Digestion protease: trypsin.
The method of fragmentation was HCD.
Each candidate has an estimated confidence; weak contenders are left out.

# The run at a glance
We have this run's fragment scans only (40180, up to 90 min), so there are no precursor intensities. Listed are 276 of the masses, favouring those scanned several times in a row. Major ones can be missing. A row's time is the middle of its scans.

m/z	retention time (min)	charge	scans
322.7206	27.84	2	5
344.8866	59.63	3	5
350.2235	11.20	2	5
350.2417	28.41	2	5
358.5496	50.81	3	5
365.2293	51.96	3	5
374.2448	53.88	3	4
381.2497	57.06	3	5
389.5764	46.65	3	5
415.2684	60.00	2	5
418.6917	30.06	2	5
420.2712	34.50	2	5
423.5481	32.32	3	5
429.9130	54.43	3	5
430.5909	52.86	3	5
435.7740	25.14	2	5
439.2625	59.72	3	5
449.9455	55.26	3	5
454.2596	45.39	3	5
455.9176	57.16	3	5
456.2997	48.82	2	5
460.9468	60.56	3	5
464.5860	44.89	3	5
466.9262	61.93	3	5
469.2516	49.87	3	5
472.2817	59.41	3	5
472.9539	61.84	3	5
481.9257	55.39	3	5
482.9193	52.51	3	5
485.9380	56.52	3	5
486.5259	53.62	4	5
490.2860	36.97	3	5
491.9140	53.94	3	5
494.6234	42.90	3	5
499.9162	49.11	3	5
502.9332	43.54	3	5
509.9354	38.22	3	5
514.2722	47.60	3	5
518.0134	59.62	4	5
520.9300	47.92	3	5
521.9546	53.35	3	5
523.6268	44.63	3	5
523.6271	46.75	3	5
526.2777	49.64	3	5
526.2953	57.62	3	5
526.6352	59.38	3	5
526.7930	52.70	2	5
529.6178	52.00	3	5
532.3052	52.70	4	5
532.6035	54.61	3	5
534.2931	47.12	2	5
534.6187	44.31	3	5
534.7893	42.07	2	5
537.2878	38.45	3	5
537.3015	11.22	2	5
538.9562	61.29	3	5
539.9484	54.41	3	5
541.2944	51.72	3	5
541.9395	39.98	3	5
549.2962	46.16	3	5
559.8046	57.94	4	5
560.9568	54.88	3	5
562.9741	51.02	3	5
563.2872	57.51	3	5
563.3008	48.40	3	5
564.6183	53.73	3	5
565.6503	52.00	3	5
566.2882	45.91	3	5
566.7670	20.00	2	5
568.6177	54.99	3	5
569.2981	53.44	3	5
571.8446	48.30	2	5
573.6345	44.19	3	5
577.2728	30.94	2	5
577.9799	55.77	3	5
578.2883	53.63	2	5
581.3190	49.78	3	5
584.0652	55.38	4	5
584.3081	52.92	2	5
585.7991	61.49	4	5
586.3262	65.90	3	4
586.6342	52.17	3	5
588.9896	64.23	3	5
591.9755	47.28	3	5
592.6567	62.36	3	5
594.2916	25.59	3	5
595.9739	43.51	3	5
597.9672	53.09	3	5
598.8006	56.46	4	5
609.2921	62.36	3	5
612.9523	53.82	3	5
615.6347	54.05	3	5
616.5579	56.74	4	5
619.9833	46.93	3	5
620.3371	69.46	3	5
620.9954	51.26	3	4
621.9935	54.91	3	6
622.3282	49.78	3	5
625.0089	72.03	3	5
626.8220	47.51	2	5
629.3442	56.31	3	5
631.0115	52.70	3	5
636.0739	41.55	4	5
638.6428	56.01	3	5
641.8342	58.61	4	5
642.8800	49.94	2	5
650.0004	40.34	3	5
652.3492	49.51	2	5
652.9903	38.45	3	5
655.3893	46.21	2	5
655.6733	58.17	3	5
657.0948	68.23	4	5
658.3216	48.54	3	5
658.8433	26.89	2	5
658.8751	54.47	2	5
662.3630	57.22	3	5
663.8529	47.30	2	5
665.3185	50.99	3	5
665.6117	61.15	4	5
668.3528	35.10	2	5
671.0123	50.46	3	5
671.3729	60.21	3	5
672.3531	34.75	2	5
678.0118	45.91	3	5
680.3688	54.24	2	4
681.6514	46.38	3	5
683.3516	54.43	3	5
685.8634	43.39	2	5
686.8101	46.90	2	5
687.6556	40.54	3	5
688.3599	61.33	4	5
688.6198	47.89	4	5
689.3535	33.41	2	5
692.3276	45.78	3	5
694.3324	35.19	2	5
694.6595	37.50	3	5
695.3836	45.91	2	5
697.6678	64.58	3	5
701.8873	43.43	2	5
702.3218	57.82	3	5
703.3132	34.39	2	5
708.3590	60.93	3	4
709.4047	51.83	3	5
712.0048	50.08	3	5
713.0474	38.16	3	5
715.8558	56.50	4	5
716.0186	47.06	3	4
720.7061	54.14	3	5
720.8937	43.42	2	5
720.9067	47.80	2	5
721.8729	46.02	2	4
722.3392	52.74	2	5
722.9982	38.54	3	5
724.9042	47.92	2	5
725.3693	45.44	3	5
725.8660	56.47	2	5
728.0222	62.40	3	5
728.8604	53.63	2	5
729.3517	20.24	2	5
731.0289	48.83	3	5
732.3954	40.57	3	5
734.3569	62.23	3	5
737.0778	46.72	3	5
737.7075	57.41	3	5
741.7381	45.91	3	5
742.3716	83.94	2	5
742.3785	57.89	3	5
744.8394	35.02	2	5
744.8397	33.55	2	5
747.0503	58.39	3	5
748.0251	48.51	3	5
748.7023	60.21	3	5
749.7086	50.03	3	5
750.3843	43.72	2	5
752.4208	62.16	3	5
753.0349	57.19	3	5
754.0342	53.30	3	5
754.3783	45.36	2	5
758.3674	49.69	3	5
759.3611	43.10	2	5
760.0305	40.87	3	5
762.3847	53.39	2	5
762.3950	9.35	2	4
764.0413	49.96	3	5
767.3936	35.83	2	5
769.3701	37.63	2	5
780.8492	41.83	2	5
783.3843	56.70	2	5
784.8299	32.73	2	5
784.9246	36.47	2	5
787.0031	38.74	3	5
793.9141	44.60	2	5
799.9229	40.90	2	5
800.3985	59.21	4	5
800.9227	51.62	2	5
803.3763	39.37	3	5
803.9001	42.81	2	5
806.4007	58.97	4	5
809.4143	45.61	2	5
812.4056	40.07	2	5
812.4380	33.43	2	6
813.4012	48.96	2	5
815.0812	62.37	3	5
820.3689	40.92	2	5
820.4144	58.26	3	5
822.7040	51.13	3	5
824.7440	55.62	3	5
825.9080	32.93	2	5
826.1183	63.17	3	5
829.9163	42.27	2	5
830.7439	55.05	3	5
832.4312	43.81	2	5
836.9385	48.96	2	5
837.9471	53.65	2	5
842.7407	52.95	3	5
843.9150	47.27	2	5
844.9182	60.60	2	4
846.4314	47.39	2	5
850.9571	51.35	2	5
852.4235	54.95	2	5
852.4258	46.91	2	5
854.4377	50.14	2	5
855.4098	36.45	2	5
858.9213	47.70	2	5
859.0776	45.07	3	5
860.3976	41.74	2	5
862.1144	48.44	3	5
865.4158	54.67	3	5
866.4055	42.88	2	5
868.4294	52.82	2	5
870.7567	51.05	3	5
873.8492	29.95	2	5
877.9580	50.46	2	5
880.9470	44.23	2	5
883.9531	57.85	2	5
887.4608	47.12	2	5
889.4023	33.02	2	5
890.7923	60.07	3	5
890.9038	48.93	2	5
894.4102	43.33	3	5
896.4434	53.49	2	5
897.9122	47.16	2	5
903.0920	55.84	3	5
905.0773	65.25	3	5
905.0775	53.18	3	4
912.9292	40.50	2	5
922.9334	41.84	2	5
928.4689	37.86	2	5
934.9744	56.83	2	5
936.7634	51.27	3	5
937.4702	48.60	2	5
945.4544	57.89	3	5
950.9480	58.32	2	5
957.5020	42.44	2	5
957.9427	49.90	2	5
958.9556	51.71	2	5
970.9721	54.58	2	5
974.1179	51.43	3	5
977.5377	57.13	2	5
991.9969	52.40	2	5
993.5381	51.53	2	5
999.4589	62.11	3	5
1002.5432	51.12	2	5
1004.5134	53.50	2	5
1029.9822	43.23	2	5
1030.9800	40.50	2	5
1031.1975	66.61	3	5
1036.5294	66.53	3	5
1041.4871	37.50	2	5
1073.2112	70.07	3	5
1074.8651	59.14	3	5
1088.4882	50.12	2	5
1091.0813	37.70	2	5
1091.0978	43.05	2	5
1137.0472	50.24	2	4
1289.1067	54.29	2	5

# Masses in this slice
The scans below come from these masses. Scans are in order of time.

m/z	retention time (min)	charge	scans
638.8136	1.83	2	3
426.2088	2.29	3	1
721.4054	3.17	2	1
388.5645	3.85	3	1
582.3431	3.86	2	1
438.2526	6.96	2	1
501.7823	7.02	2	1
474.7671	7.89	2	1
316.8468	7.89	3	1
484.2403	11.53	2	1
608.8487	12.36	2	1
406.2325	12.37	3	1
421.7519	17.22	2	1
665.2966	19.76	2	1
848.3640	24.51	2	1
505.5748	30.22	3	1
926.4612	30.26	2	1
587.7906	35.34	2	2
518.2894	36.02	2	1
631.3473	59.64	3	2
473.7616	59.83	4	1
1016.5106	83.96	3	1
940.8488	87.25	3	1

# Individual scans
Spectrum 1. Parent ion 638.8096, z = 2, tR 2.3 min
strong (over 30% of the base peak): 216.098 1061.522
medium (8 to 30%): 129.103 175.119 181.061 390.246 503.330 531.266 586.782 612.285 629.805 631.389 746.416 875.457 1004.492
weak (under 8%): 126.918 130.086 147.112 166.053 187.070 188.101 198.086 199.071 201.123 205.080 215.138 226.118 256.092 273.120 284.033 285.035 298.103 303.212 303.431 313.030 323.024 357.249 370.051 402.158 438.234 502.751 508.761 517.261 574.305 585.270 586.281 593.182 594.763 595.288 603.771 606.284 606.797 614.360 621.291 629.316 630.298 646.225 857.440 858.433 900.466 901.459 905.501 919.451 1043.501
Assignments: {"175.119": "y1", "187.070": "int. GE", "188.101": "a2", "198.086": "b2-H2O", "199.071": "b2-NH3", "201.123": "int. LS", "216.098": "b2", "256.092": "b3-NH3", "273.120": "b3", "303.212": "y2", "390.246": "y3", "402.158": "b4", "438.234": "y7++", "502.751": "y8++", "503.330": "y4", "531.266": "y9++", "586.281": "y10-H2O++", "586.782": "y10-NH3++", "595.288": "y10++", "614.360": "y5-NH3", "629.805": "parent-H2O++", "630.298": "parent-NH3++", "631.389": "y5", "646.225": "b6", "746.416": "y6", "857.440": "y7-H2O", "858.433": "y7-NH3", "875.457": "y7", "1004.492": "y8", "1043.501": "y9-H2O", "1061.522": "y9"}
Ranked matches:
1. SQGEEDQLSKR - very strong, 99%

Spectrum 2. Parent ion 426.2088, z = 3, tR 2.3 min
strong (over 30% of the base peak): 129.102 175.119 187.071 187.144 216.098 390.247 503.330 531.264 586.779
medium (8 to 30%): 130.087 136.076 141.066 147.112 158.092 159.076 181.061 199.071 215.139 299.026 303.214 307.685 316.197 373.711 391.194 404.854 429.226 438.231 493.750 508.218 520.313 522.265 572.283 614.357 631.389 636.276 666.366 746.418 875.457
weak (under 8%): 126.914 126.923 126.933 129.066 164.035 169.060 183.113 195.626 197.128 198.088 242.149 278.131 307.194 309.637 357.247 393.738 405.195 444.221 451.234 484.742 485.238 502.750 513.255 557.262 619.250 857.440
Same neutral mass as scan 1, at another charge and at about the same time. Shared peaks include that scan's y3, y4, y5, y6, y7, y7++, y8++ and y9++.
Assignments: {"158.092": "y1-NH3", "159.076": "int. GE-CO", "169.060": "int. GE-H2O", "175.119": "y1", "187.071": "int. GE", "195.626": "y3++", "198.088": "b2-H2O", "199.071": "b2-NH3", "216.098": "b2", "242.149": "int. QL", "303.214": "y2", "307.194": "y5-H2O++", "307.685": "y5-NH3++", "316.197": "y5++", "373.711": "y6++", "390.247": "y3", "429.226": "y7-H2O++", "438.231": "y7++", "493.750": "y8-H2O++", "502.750": "y8++", "503.330": "y4", "531.264": "y9++", "586.779": "y10-NH3++", "614.357": "y5-NH3", "631.389": "y5", "746.418": "y6", "857.440": "y7-H2O", "875.457": "y7"}
Ranked matches:
1. SQGEEDQLSKR - very strong, 99%

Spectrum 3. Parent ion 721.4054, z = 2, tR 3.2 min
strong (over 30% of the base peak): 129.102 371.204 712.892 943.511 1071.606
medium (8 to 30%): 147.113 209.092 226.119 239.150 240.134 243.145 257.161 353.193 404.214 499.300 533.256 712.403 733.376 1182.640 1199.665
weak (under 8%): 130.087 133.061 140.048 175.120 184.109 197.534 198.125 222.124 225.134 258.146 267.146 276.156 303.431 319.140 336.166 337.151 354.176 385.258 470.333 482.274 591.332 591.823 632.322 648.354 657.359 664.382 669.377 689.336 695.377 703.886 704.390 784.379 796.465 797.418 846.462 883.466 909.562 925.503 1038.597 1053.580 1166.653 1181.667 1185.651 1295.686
Assignments: {"129.102": "y1-H2O", "130.087": "y1-NH3", "147.113": "y1", "225.134": "b2-H2O", "226.119": "b2-NH3", "243.145": "b2", "257.161": "int. KQ", "258.146": "y2-H2O", "276.156": "y2", "353.193": "b3-H2O", "354.176": "b3-NH3", "371.204": "b3", "385.258": "int. KQK", "404.214": "y4", "482.274": "b4-NH3", "499.300": "b4", "533.256": "y5", "591.332": "y11-H2O++", "591.823": "y11-NH3++", "632.322": "y6", "648.354": "b12++", "664.382": "y12++", "712.403": "parent-H2O++", "712.892": "parent-NH3++", "733.376": "y7", "846.462": "y8", "909.562": "b8", "925.503": "y9-H2O", "943.511": "y9", "1038.597": "b9", "1071.606": "y10", "1166.653": "b11", "1182.640": "y11-NH3", "1199.665": "y11", "1295.686": "b12"}
Ranked matches:
1. NKQKPITVEGAEK - very strong, 99%

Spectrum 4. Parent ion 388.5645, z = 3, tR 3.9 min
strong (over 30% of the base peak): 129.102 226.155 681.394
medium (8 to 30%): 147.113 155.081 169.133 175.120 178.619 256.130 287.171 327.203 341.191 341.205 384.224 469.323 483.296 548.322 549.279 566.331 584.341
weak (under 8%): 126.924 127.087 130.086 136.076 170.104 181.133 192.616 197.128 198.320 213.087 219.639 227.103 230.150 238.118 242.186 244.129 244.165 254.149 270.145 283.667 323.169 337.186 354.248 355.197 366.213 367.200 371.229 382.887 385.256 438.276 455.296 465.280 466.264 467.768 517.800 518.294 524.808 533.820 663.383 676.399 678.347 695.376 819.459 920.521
Assignments: {"192.616": "b4++", "226.155": "y2-H2O", "230.150": "b2", "238.118": "int. TGP-H2O", "244.165": "y2", "254.149": "int. GPV", "256.130": "int. TGP", "270.145": "b3-NH3", "283.667": "y5-H2O++", "287.171": "b3", "341.205": "y6++", "354.248": "int. KPK", "355.197": "int. TGPV", "366.213": "b4-H2O", "367.200": "b4-NH3", "382.887": "parent-NH3+++", "384.224": "b4", "455.296": "a5", "465.280": "b5-H2O", "466.264": "b5-NH3", "467.768": "y9++", "483.296": "b5", "518.294": "y10++", "524.808": "b10++", "566.331": "y5-H2O", "584.341": "y5", "663.383": "y6-H2O", "678.347": "b7-NH3", "681.394": "y6", "695.376": "b7", "920.521": "b9"}
Ranked matches:
1. KTGPVPDKPKP - very strong, 99%

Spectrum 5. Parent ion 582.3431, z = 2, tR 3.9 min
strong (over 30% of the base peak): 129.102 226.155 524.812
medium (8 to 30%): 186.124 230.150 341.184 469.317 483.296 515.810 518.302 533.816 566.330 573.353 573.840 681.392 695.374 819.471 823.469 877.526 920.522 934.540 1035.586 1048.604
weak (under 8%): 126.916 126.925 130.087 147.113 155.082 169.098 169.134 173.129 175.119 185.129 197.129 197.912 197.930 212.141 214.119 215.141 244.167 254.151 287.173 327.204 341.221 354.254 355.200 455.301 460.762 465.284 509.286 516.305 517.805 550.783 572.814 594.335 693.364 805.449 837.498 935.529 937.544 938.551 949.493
The same neutral mass as scan 4, at another charge and at about the same time. Shared peaks include scan 4's b3, b5, b7, b9, b10++, y2, y6 and y10++.
Assignments: {"155.082": "int. GP", "169.134": "int. PV-CO", "197.129": "int. PV", "212.141": "b2-H2O", "226.155": "y2-H2O", "230.150": "b2", "244.167": "y2", "254.151": "int. GPV", "287.173": "b3", "341.184": "int. PDK", "341.221": "y3", "355.200": "int. TGPV", "455.301": "a5", "460.762": "b9++", "465.284": "b5-H2O", "469.317": "y4", "483.296": "b5", "509.286": "y10-H2O++", "515.810": "b10-H2O++", "516.305": "b10-NH3++", "518.302": "y10++", "524.812": "b10++", "566.330": "y5-H2O", "573.840": "parent-NH3++", "681.392": "y6", "695.374": "b7", "805.449": "b8-H2O", "823.469": "b8", "877.526": "y8", "920.522": "b9", "934.540": "y9", "1035.586": "y10", "1048.604": "b10"}
Ranked matches:
1. KTGPVPDKPKP - very strong, 99%

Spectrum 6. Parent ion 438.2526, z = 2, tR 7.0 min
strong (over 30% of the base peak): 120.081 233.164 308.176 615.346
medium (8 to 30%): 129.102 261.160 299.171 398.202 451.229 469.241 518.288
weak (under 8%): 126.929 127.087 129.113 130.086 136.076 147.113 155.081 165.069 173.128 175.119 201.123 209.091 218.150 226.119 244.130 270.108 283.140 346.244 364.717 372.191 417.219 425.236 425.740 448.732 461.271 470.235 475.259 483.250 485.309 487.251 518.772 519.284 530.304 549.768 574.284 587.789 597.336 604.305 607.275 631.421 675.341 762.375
Assignments: {"120.081": "imm. F", "127.087": "int. PG-CO", "129.102": "y1-H2O", "130.086": "y1-NH3", "147.113": "y1", "155.081": "int. PG", "201.123": "y2-NH3", "218.150": "y2", "233.164": "a2", "244.130": "int. DK", "261.160": "b2", "270.108": "int. PGD", "299.171": "y6-H2O++", "308.176": "y6++", "346.244": "y3", "364.717": "y7++", "398.202": "int. PGDK", "461.271": "y4", "469.241": "int. PGDKA", "518.288": "y5", "597.336": "y6-H2O", "615.346": "y6"}
Ranked matches:
1. FLPGDKAK - very strong, 99%

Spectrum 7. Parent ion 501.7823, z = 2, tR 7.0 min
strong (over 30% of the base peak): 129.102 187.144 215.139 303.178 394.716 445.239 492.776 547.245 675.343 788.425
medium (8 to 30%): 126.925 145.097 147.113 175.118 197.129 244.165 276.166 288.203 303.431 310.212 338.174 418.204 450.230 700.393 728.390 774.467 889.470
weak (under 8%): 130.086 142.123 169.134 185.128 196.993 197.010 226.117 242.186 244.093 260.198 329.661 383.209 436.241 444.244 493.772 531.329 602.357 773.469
Assignments: {"175.118": "y1", "187.144": "a2", "197.129": "b2-H2O", "215.139": "b2", "242.186": "int. IK", "244.093": "int. DGA", "303.178": "y3", "310.212": "b3-H2O", "329.661": "y6-NH3++", "338.174": "y6++", "394.716": "y7++", "418.204": "y4", "436.241": "y8-H2O++", "445.239": "y8++", "492.776": "parent-H2O++", "547.245": "y5", "675.343": "y6", "700.393": "b6", "788.425": "y7", "889.470": "y8"}
Ranked matches:
1. LTIKEDGAR - very strong, 99%

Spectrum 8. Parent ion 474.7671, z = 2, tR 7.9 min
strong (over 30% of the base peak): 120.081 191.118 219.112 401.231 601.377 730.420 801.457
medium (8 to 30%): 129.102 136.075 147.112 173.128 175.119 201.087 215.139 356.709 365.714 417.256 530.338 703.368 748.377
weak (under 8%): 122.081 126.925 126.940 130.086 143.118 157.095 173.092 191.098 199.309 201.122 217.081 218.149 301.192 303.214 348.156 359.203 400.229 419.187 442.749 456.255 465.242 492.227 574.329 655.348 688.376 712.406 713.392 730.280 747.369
Assignments: {"120.081": "imm. F", "173.092": "int. AE-CO", "175.119": "y1", "191.118": "a2", "201.087": "int. AE", "219.112": "b2", "301.192": "y5++", "303.214": "y2", "348.156": "b3", "356.709": "y6-H2O++", "365.714": "y6++", "400.229": "y3-NH3", "401.231": "y7++", "417.256": "y3", "530.338": "y4", "601.377": "y5", "712.406": "y6-H2O", "713.392": "y6-NH3", "730.420": "y6", "801.457": "y7"}
Ranked matches:
1. FAEALNKR - very strong, 99%

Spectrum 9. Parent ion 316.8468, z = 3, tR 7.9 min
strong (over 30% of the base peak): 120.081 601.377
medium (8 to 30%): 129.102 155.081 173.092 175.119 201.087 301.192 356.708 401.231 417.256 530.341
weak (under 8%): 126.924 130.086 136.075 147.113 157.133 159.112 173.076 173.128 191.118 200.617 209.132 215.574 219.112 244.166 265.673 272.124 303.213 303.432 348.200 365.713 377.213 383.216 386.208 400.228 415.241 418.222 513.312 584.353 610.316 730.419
Same neutral mass as scan 8, at another charge and at about the same time. The peaks in common include scan 8's y2, y3, y4, y5, y5++, y6, y6++ and y7++.
Assignments: {"120.081": "imm. F", "173.092": "int. AE-CO", "175.119": "y1", "191.118": "a2", "200.617": "y3-NH3++", "201.087": "int. AE", "209.132": "y3++", "219.112": "b2", "265.673": "y4++", "272.124": "int. AEA", "301.192": "y5++", "303.213": "y2", "356.708": "y6-H2O++", "365.713": "y6++", "400.228": "y3-NH3", "401.231": "y7++", "417.256": "y3", "513.312": "y4-NH3", "530.341": "y4", "584.353": "y5-NH3", "601.377": "y5", "730.419": "y6"}
Ranked matches:
1. FAEALNKR - very strong, 99%

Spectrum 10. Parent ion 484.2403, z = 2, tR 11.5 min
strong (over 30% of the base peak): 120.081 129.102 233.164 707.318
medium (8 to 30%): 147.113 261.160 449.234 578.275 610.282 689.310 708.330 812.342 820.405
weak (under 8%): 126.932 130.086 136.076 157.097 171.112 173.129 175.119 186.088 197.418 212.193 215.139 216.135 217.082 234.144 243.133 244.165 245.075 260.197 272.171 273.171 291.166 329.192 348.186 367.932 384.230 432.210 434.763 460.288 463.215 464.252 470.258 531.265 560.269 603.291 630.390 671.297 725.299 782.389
Assignments: {"120.081": "imm. F", "129.102": "y1-H2O", "130.086": "y1-NH3", "147.113": "y1", "215.139": "int. LE-CO", "216.135": "y2-H2O", "233.164": "a2", "234.144": "y2", "243.133": "int. LE", "261.160": "b2", "348.186": "y3", "432.210": "y4-NH3", "449.234": "y4", "560.269": "y5-H2O", "578.275": "y5", "689.310": "y6-H2O", "707.318": "y6", "820.405": "y7"}
Ranked matches:
1. FLEETNSK - very strong, 99%

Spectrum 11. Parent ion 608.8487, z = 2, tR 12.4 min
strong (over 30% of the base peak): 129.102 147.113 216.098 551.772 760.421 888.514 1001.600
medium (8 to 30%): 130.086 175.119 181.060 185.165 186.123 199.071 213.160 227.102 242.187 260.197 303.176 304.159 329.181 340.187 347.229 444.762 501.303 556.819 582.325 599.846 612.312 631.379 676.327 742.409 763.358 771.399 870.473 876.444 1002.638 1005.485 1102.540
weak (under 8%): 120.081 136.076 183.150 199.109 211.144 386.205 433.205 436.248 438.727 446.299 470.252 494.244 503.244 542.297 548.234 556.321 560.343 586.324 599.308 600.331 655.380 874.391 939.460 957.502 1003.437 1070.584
Assignments: {"129.102": "y1-H2O", "130.086": "y1-NH3", "147.113": "y1", "199.071": "b2-NH3", "216.098": "b2", "242.187": "y2-H2O", "260.197": "y2", "329.181": "b3", "347.229": "y3", "386.205": "b7++", "436.248": "y8-NH3++", "444.762": "y8++", "446.299": "y4", "470.252": "b9-H2O++", "501.303": "y9++", "556.321": "y10-H2O++", "556.819": "y10-NH3++", "560.343": "y5", "586.324": "b5", "599.846": "parent-H2O++", "600.331": "parent-NH3++", "631.379": "y6", "742.409": "y7-H2O", "760.421": "y7", "771.399": "b7", "870.473": "b8", "888.514": "y8", "957.502": "b9", "1001.600": "y9", "1070.584": "b10"}
Ranked matches:
1. SQLKEANVSLK - very strong, 99%
Probable co-eluting peptide: IPELSKDEER, 2+, precursor 608.31. Ions: y1 175.119, b2 211.144, b3 340.187, y3 433.205, y4 548.234, y5 676.327, y6 763.358, y7 876.444, y8 1005.485, y9 1102.540

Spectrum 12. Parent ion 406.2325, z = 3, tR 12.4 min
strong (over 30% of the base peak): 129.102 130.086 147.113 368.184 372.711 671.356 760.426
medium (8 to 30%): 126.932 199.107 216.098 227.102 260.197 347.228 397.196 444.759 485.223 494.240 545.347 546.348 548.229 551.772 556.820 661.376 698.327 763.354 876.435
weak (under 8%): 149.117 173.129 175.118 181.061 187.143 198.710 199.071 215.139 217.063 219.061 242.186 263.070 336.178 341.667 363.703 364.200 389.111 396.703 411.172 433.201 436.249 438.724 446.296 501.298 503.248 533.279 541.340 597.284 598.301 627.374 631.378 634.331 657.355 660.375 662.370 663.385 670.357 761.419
The same neutral mass as scan 11, at another charge and at about the same time. Shared peaks include that scan's y1, y2, y3, y4, y6, y7, y8++ and y9++.
Assignments: {"129.102": "y1-H2O", "130.086": "y1-NH3", "147.113": "y1", "199.071": "b2-NH3", "215.139": "y4-NH3++", "216.098": "b2", "242.186": "y2-H2O", "260.197": "y2", "347.228": "y3", "436.249": "y8-NH3++", "444.759": "y8++", "446.296": "y4", "501.298": "y9++", "556.820": "y10-NH3++", "631.378": "y6", "657.355": "b6", "760.426": "y7"}
Ranked matches:
1. SQLKEANVSLK - strong, 90%

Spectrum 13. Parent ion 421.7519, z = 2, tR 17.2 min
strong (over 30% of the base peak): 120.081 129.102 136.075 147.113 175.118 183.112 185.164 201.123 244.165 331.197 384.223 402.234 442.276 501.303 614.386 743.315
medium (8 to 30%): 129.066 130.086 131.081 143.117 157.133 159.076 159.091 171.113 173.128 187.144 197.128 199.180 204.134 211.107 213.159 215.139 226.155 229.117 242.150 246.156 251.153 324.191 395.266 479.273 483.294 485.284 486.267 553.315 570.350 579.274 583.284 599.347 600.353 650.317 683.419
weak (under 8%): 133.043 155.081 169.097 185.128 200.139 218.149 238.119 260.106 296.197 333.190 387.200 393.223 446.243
Assignments: {"129.102": "y1-H2O", "130.086": "y1-NH3", "131.081": "int. AS-CO", "143.117": "int. VA-CO", "147.113": "y1", "159.076": "int. AS", "171.113": "int. VA", "185.164": "int. VL-CO", "201.123": "a2", "211.107": "b2-H2O", "213.159": "int. VL", "226.155": "y2-H2O", "229.117": "b2", "242.150": "y5-H2O++", "244.165": "y2", "251.153": "y5++", "324.191": "b3-H2O", "331.197": "y3", "384.223": "y4-H2O", "402.234": "y4", "483.294": "y5-H2O", "501.303": "y5", "614.386": "y6"}
Ranked matches:
1. EVLVASPK - very strong, 98%

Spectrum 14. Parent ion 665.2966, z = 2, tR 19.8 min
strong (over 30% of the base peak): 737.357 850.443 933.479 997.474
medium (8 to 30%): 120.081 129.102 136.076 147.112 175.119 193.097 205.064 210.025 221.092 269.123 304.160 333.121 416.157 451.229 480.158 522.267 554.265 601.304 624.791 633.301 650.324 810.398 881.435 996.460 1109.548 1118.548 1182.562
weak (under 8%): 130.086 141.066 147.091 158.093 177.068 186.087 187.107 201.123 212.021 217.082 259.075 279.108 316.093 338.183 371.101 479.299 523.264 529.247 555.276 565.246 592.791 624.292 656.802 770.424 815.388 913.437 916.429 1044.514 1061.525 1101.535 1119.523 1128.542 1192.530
Assignments: {"120.081": "imm. F", "141.066": "b2-CH4SO", "158.093": "y1-NH3", "175.119": "y1", "177.068": "a2", "186.087": "int. GQ", "201.123": "int. IS", "205.064": "b2", "269.123": "b3-CH4SO", "304.160": "y2", "316.093": "b3-NH3", "333.121": "b3", "416.157": "b4-CH4SO", "451.229": "y3", "480.158": "b4", "522.267": "y4", "529.247": "b5-CH4SO", "554.265": "y9-H2O++", "633.301": "y5-NH3", "650.324": "y5", "737.357": "y6", "850.443": "y7", "933.479": "y8-CH4SO", "997.474": "y8", "1182.562": "y10"}
Ranked matches:
1. M[+15.9949]GQM[+15.9949]ISQAFER - strong, 90%
Probable co-eluting peptide: GYIDASEDGFKK, 2+, precursor 665.32. Ions: y1 147.112, b2 221.092, y4 479.299, y7 810.398, y8 881.435, y9 996.460, y10 1109.548

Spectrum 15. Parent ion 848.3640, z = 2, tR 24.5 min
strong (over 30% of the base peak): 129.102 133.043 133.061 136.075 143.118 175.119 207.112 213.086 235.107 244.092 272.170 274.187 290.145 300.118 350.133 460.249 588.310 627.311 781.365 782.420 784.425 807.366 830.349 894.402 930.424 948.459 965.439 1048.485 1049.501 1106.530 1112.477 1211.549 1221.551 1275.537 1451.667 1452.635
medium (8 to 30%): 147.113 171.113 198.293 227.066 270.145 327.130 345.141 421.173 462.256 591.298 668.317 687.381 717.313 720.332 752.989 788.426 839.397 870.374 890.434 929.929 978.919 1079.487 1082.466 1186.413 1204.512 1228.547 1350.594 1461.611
Assignments: {"129.102": "y1-H2O", "136.075": "imm. Y", "147.113": "y1", "207.112": "a2", "235.107": "b2", "350.133": "b3", "421.173": "b4", "462.256": "y4", "591.298": "y5", "720.332": "y6", "807.366": "y7", "894.402": "y8", "965.439": "y9", "1112.477": "y10", "1275.537": "y11", "1461.611": "y13"}
Ranked matches:
1. SFDAYM[+15.9949]ASSEESVEK - strong, 90%
Probable co-eluting peptide: DQTEDGTC[+57.0215]TVQGLDR, 2+, precursor 847.87. Ions: y1 175.119, b2 244.092, y2 290.145, b3 345.141, y4 460.249, y5 588.310, y6 687.381, y7 788.426, y8 948.459, y9 1049.501, y10 1106.530, y11 1221.551, y12 1350.594

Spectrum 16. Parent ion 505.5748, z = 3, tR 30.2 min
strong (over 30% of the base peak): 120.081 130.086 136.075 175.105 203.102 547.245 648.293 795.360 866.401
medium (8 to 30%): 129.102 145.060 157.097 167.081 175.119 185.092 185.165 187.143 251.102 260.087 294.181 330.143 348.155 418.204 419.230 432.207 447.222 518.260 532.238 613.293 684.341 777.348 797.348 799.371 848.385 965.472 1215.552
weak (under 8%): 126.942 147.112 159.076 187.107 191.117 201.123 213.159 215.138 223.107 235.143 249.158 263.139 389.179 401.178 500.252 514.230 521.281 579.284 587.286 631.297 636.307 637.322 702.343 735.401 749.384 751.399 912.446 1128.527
Assignments: {"120.081": "imm. F", "136.075": "imm. Y", "175.105": "a2", "175.119": "y1", "185.092": "b2-H2O", "203.102": "b2", "223.107": "int. SY-CO", "235.143": "int. YV-CO", "251.102": "int. SY", "263.139": "int. YV", "330.143": "int. PSY-H2O", "348.155": "int. PSY", "389.179": "y6-H2O++", "401.178": "y3-NH3", "418.204": "y3", "419.230": "int. VAFT", "447.222": "int. PSYV", "518.260": "int. PSYVA", "532.238": "b5-H2O", "547.245": "y4", "648.293": "y5", "702.343": "b7-H2O", "777.348": "y6-H2O", "795.360": "y6", "848.385": "y7-H2O", "866.401": "y7", "965.472": "y8", "1128.527": "y9", "1215.552": "y10"}
Ranked matches:
1. TTPSYVAFTENER - very strong, 99%

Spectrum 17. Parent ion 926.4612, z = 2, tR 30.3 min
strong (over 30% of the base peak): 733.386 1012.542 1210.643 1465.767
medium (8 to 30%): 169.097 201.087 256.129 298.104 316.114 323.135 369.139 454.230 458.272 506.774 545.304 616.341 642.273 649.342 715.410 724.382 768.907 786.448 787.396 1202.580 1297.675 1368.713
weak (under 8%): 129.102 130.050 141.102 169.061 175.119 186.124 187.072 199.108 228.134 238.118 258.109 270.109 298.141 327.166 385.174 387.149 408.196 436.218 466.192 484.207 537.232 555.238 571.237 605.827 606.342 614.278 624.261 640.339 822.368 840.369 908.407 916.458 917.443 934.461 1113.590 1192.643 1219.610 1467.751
Assignments: {"141.102": "int. AP-CO", "169.061": "b2-H2O", "169.097": "int. AP", "175.119": "y1", "187.072": "b2", "199.108": "int. PT", "201.087": "int. EA", "238.118": "int. PAS-H2O", "256.129": "int. PAS", "258.109": "int. GEA", "298.104": "b3-H2O", "298.141": "int. EAP", "316.114": "b3", "327.166": "int. APAS", "369.139": "b4-H2O", "387.149": "b4", "454.230": "int. PASPT", "458.272": "y4", "466.192": "b5-H2O", "484.207": "b5", "506.774": "y10++", "537.232": "b6-H2O", "545.304": "y5", "555.238": "b6", "605.827": "y12++", "614.278": "a7", "616.341": "y6", "624.261": "b7-H2O", "640.339": "y13-H2O++", "642.273": "b7", "649.342": "y13++", "715.410": "y7", "724.382": "y15-H2O++", "733.386": "y15++", "768.907": "y16++", "786.448": "y8", "822.368": "b9-H2O", "840.369": "b9", "1012.542": "y10", "1113.590": "y11", "1192.643": "y12-H2O", "1210.643": "y12", "1297.675": "y13", "1368.713": "y14", "1465.767": "y15"}
Ranked matches:
1. EGEAPASPTPEAVASPVSR - very strong, 99%

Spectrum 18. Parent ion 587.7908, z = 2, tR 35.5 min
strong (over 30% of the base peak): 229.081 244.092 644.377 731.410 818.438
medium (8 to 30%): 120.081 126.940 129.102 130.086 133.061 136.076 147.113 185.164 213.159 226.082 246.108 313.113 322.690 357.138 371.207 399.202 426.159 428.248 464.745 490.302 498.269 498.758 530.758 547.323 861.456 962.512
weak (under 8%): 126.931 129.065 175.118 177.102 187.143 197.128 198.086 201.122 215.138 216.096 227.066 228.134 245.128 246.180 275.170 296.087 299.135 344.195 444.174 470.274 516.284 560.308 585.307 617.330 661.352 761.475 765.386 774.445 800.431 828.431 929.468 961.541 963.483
Assignments: {"120.081": "imm. F", "129.102": "y1-H2O", "130.086": "y1-NH3", "147.113": "y1", "198.086": "int. QS-H2O", "216.096": "int. QS", "229.081": "b2", "244.092": "int. DQ", "245.128": "int. PF", "246.180": "y2", "322.690": "y6++", "344.195": "int. PFV", "357.138": "b3", "399.202": "int. PGPF", "426.159": "b4-H2O", "444.174": "b4", "464.745": "y9-H2O++", "490.302": "y4", "498.269": "int. PGPFV", "547.323": "y5", "644.377": "y6", "731.410": "y7", "800.431": "y8-H2O", "818.438": "y8", "929.468": "y9-NH3"}
Ranked matches:
1. [+42.0106]-ADQSSPGPFVK - very strong, 99%

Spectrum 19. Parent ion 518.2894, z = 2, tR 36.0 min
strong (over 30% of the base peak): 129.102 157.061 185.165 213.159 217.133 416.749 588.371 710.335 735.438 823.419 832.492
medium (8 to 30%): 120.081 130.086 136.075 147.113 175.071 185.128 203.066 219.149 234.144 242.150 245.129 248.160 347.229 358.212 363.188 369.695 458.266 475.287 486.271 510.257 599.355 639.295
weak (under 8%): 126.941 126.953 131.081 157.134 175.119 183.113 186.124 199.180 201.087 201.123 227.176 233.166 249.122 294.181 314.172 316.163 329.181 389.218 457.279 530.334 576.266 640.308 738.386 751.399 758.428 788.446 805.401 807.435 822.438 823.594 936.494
Assignments: {"120.081": "imm. F", "129.102": "y1-H2O", "130.086": "y1-NH3", "147.113": "y1", "185.165": "a2", "213.159": "b2", "248.160": "y2", "314.172": "int. LAE", "363.188": "y3", "510.257": "y4", "639.295": "y5", "710.335": "y6", "805.401": "y7-H2O", "823.419": "y7", "936.494": "y8"}
Ranked matches:
1. VILAEFDTK - very strong, 99%

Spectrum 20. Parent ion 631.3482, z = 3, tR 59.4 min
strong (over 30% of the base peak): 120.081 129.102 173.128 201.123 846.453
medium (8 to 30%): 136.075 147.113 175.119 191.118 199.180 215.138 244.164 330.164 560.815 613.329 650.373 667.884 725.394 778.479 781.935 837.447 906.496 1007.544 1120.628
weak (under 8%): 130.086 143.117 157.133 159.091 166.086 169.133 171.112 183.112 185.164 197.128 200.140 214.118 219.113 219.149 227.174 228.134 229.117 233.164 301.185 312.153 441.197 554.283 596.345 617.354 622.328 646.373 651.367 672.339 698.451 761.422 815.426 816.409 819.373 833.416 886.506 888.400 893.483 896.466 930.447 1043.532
Assignments: {"173.128": "a2", "175.119": "y1", "183.112": "b2-H2O", "197.128": "int. TL-H2O", "199.180": "int. LL-CO", "200.140": "int. LN-CO", "201.123": "b2", "215.138": "int. TL", "227.174": "int. LL", "228.134": "int. LN", "229.117": "int. VE", "312.153": "b3-H2O", "330.164": "b3", "560.815": "y9++", "613.329": "b11-NH3++", "617.354": "y10++", "650.373": "y5", "667.884": "y11++", "725.394": "y12++", "778.479": "y6", "781.935": "y13++", "837.447": "y14-H2O++", "846.453": "y14++", "893.483": "y7", "1007.544": "y8", "1120.628": "y9"}
Ranked matches:
1. TVELDTLLNDKPIQHR - very strong, 99%

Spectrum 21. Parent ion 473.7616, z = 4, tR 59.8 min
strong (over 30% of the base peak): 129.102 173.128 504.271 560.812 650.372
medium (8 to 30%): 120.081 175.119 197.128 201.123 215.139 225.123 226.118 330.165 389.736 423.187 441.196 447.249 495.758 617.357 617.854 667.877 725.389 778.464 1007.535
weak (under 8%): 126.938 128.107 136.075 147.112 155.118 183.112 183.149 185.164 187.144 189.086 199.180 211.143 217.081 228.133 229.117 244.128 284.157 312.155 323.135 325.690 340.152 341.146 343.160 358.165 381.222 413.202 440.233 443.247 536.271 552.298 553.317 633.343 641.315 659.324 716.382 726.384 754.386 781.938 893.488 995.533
Same neutral mass as scan 20, at another charge and at about the same time. Recurring here: that scan's y6, y7, y8, y9++, y10++, y11++, y12++ and y13++.
Assignments: {"173.128": "a2", "175.119": "y1", "183.112": "b2-H2O", "183.149": "int. PI-CO", "187.144": "int. TL-CO", "189.086": "int. DT-CO", "197.128": "int. TL-H2O", "201.123": "b2", "211.143": "int. PI", "215.139": "int. TL", "217.081": "int. DT", "228.133": "int. LN", "229.117": "int. VE", "244.128": "int. DK", "312.155": "b3-H2O", "325.690": "y5++", "330.165": "b3", "343.160": "int. LND", "381.222": "y6-NH3++", "389.736": "y6++", "440.233": "y3", "443.247": "b4", "447.249": "y7++", "495.758": "y8-NH3++", "504.271": "y8++", "552.298": "y9-NH3++", "553.317": "y4", "560.812": "y9++", "617.357": "y10++", "633.343": "y5-NH3", "641.315": "b6-H2O", "650.372": "y5", "659.324": "b6", "667.877": "y11++", "716.382": "y12-H2O++", "725.389": "y12++", "754.386": "b7-H2O", "778.464": "y6", "781.938": "y13++", "893.488": "y7", "1007.535": "y8"}
Ranked matches:
1. TVELDTLLNDKPIQHR - very strong, 99%

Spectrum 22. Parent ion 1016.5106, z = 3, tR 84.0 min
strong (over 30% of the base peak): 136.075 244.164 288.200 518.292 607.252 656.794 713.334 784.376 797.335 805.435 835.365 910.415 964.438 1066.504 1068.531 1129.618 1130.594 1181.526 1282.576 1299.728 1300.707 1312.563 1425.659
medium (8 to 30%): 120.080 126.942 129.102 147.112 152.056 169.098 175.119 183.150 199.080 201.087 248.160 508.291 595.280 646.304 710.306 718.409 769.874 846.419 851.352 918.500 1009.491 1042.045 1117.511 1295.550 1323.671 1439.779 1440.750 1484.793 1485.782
Assignments: {"129.102": "y1-H2O", "136.075": "imm. Y", "147.112": "y1", "248.160": "y2", "595.280": "y5", "646.304": "y6-CH4SO", "710.306": "y6", "797.335": "y7", "846.419": "y8-CH4SO", "910.415": "y8", "1009.491": "y9", "1066.504": "y10", "1181.526": "y11", "1282.576": "y12", "1295.550": "b12-NH3", "1312.563": "b12", "1425.659": "b13"}
Ranked matches:
1. AGQENTASQYYVLLLLTDGVLSDM[+15.9949]AETK picked at isotope +1 - strong, 90%

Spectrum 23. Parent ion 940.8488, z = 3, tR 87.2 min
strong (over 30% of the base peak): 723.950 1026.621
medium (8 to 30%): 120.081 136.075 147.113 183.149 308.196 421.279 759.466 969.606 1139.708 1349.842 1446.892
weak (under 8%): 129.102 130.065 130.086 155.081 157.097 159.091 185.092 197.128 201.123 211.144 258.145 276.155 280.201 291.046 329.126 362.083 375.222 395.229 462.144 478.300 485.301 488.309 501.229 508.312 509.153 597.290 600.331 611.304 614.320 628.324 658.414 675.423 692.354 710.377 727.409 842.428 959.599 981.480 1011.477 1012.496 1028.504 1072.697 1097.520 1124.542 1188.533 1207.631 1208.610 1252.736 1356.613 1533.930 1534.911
Assignments: {"129.102": "y1-H2O", "130.086": "y1-NH3", "147.113": "y1", "155.081": "int. GP", "157.097": "int. SP-CO", "159.091": "imm. W", "183.149": "int. PI-CO", "185.092": "int. SP", "201.123": "b2", "211.144": "int. PI", "258.145": "y2-H2O", "276.155": "y2", "308.196": "int. PPI", "375.222": "y3", "395.229": "int. SPPI", "421.279": "int. PPII", "462.144": "int. DWC[+57.0215]", "478.300": "int. PPIIG", "485.301": "y9++", "488.309": "y4", "501.229": "b5", "597.290": "b6-NH3", "614.320": "b6", "658.414": "y6", "675.423": "y13++", "710.377": "b7-NH3", "723.950": "y14++", "727.409": "b7", "759.466": "y7", "842.428": "b8", "969.606": "y9", "1011.477": "b9-NH3", "1026.621": "y10", "1028.504": "b9", "1139.708": "y11", "1188.533": "b10", "1349.842": "y13", "1356.613": "b12-H2O", "1446.892": "y14", "1533.930": "y15"}
Ranked matches:
1. VTNGELIDWC[+57.0215]VSPPIIGPLTGLIVEK - very strong, 99%

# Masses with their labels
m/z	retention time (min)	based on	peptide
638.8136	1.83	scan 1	SQGEEDQLSKR
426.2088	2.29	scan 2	SQGEEDQLSKR
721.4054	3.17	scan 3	NKQKPITVEGAEK
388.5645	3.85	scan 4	KTGPVPDKPKP
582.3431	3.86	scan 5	KTGPVPDKPKP
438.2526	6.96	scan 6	FLPGDKAK
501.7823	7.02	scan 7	LTIKEDGAR
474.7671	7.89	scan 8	FAEALNKR
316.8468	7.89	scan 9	FAEALNKR
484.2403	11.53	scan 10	FLEETNSK
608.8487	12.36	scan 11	SQLKEANVSLK
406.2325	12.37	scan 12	SQLKEANVSLK
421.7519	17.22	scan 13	EVLVASPK
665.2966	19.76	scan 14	M[+15.9949]GQM[+15.9949]ISQAFER
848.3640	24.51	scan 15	SFDAYM[+15.9949]ASSEESVEK
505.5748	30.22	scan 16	TTPSYVAFTENER
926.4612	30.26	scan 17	EGEAPASPTPEAVASPVSR
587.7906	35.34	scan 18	[+42.0106]-ADQSSPGPFVK
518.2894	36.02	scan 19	VILAEFDTK
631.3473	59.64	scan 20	TVELDTLLNDKPIQHR
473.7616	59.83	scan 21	TVELDTLLNDKPIQHR
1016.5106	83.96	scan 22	AGQENTASQYYVLLLLTDGVLSDM[+15.9949]AETK picked at isotope +1
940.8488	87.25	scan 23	VTNGELIDWC[+57.0215]VSPPIIGPLTGLIVEK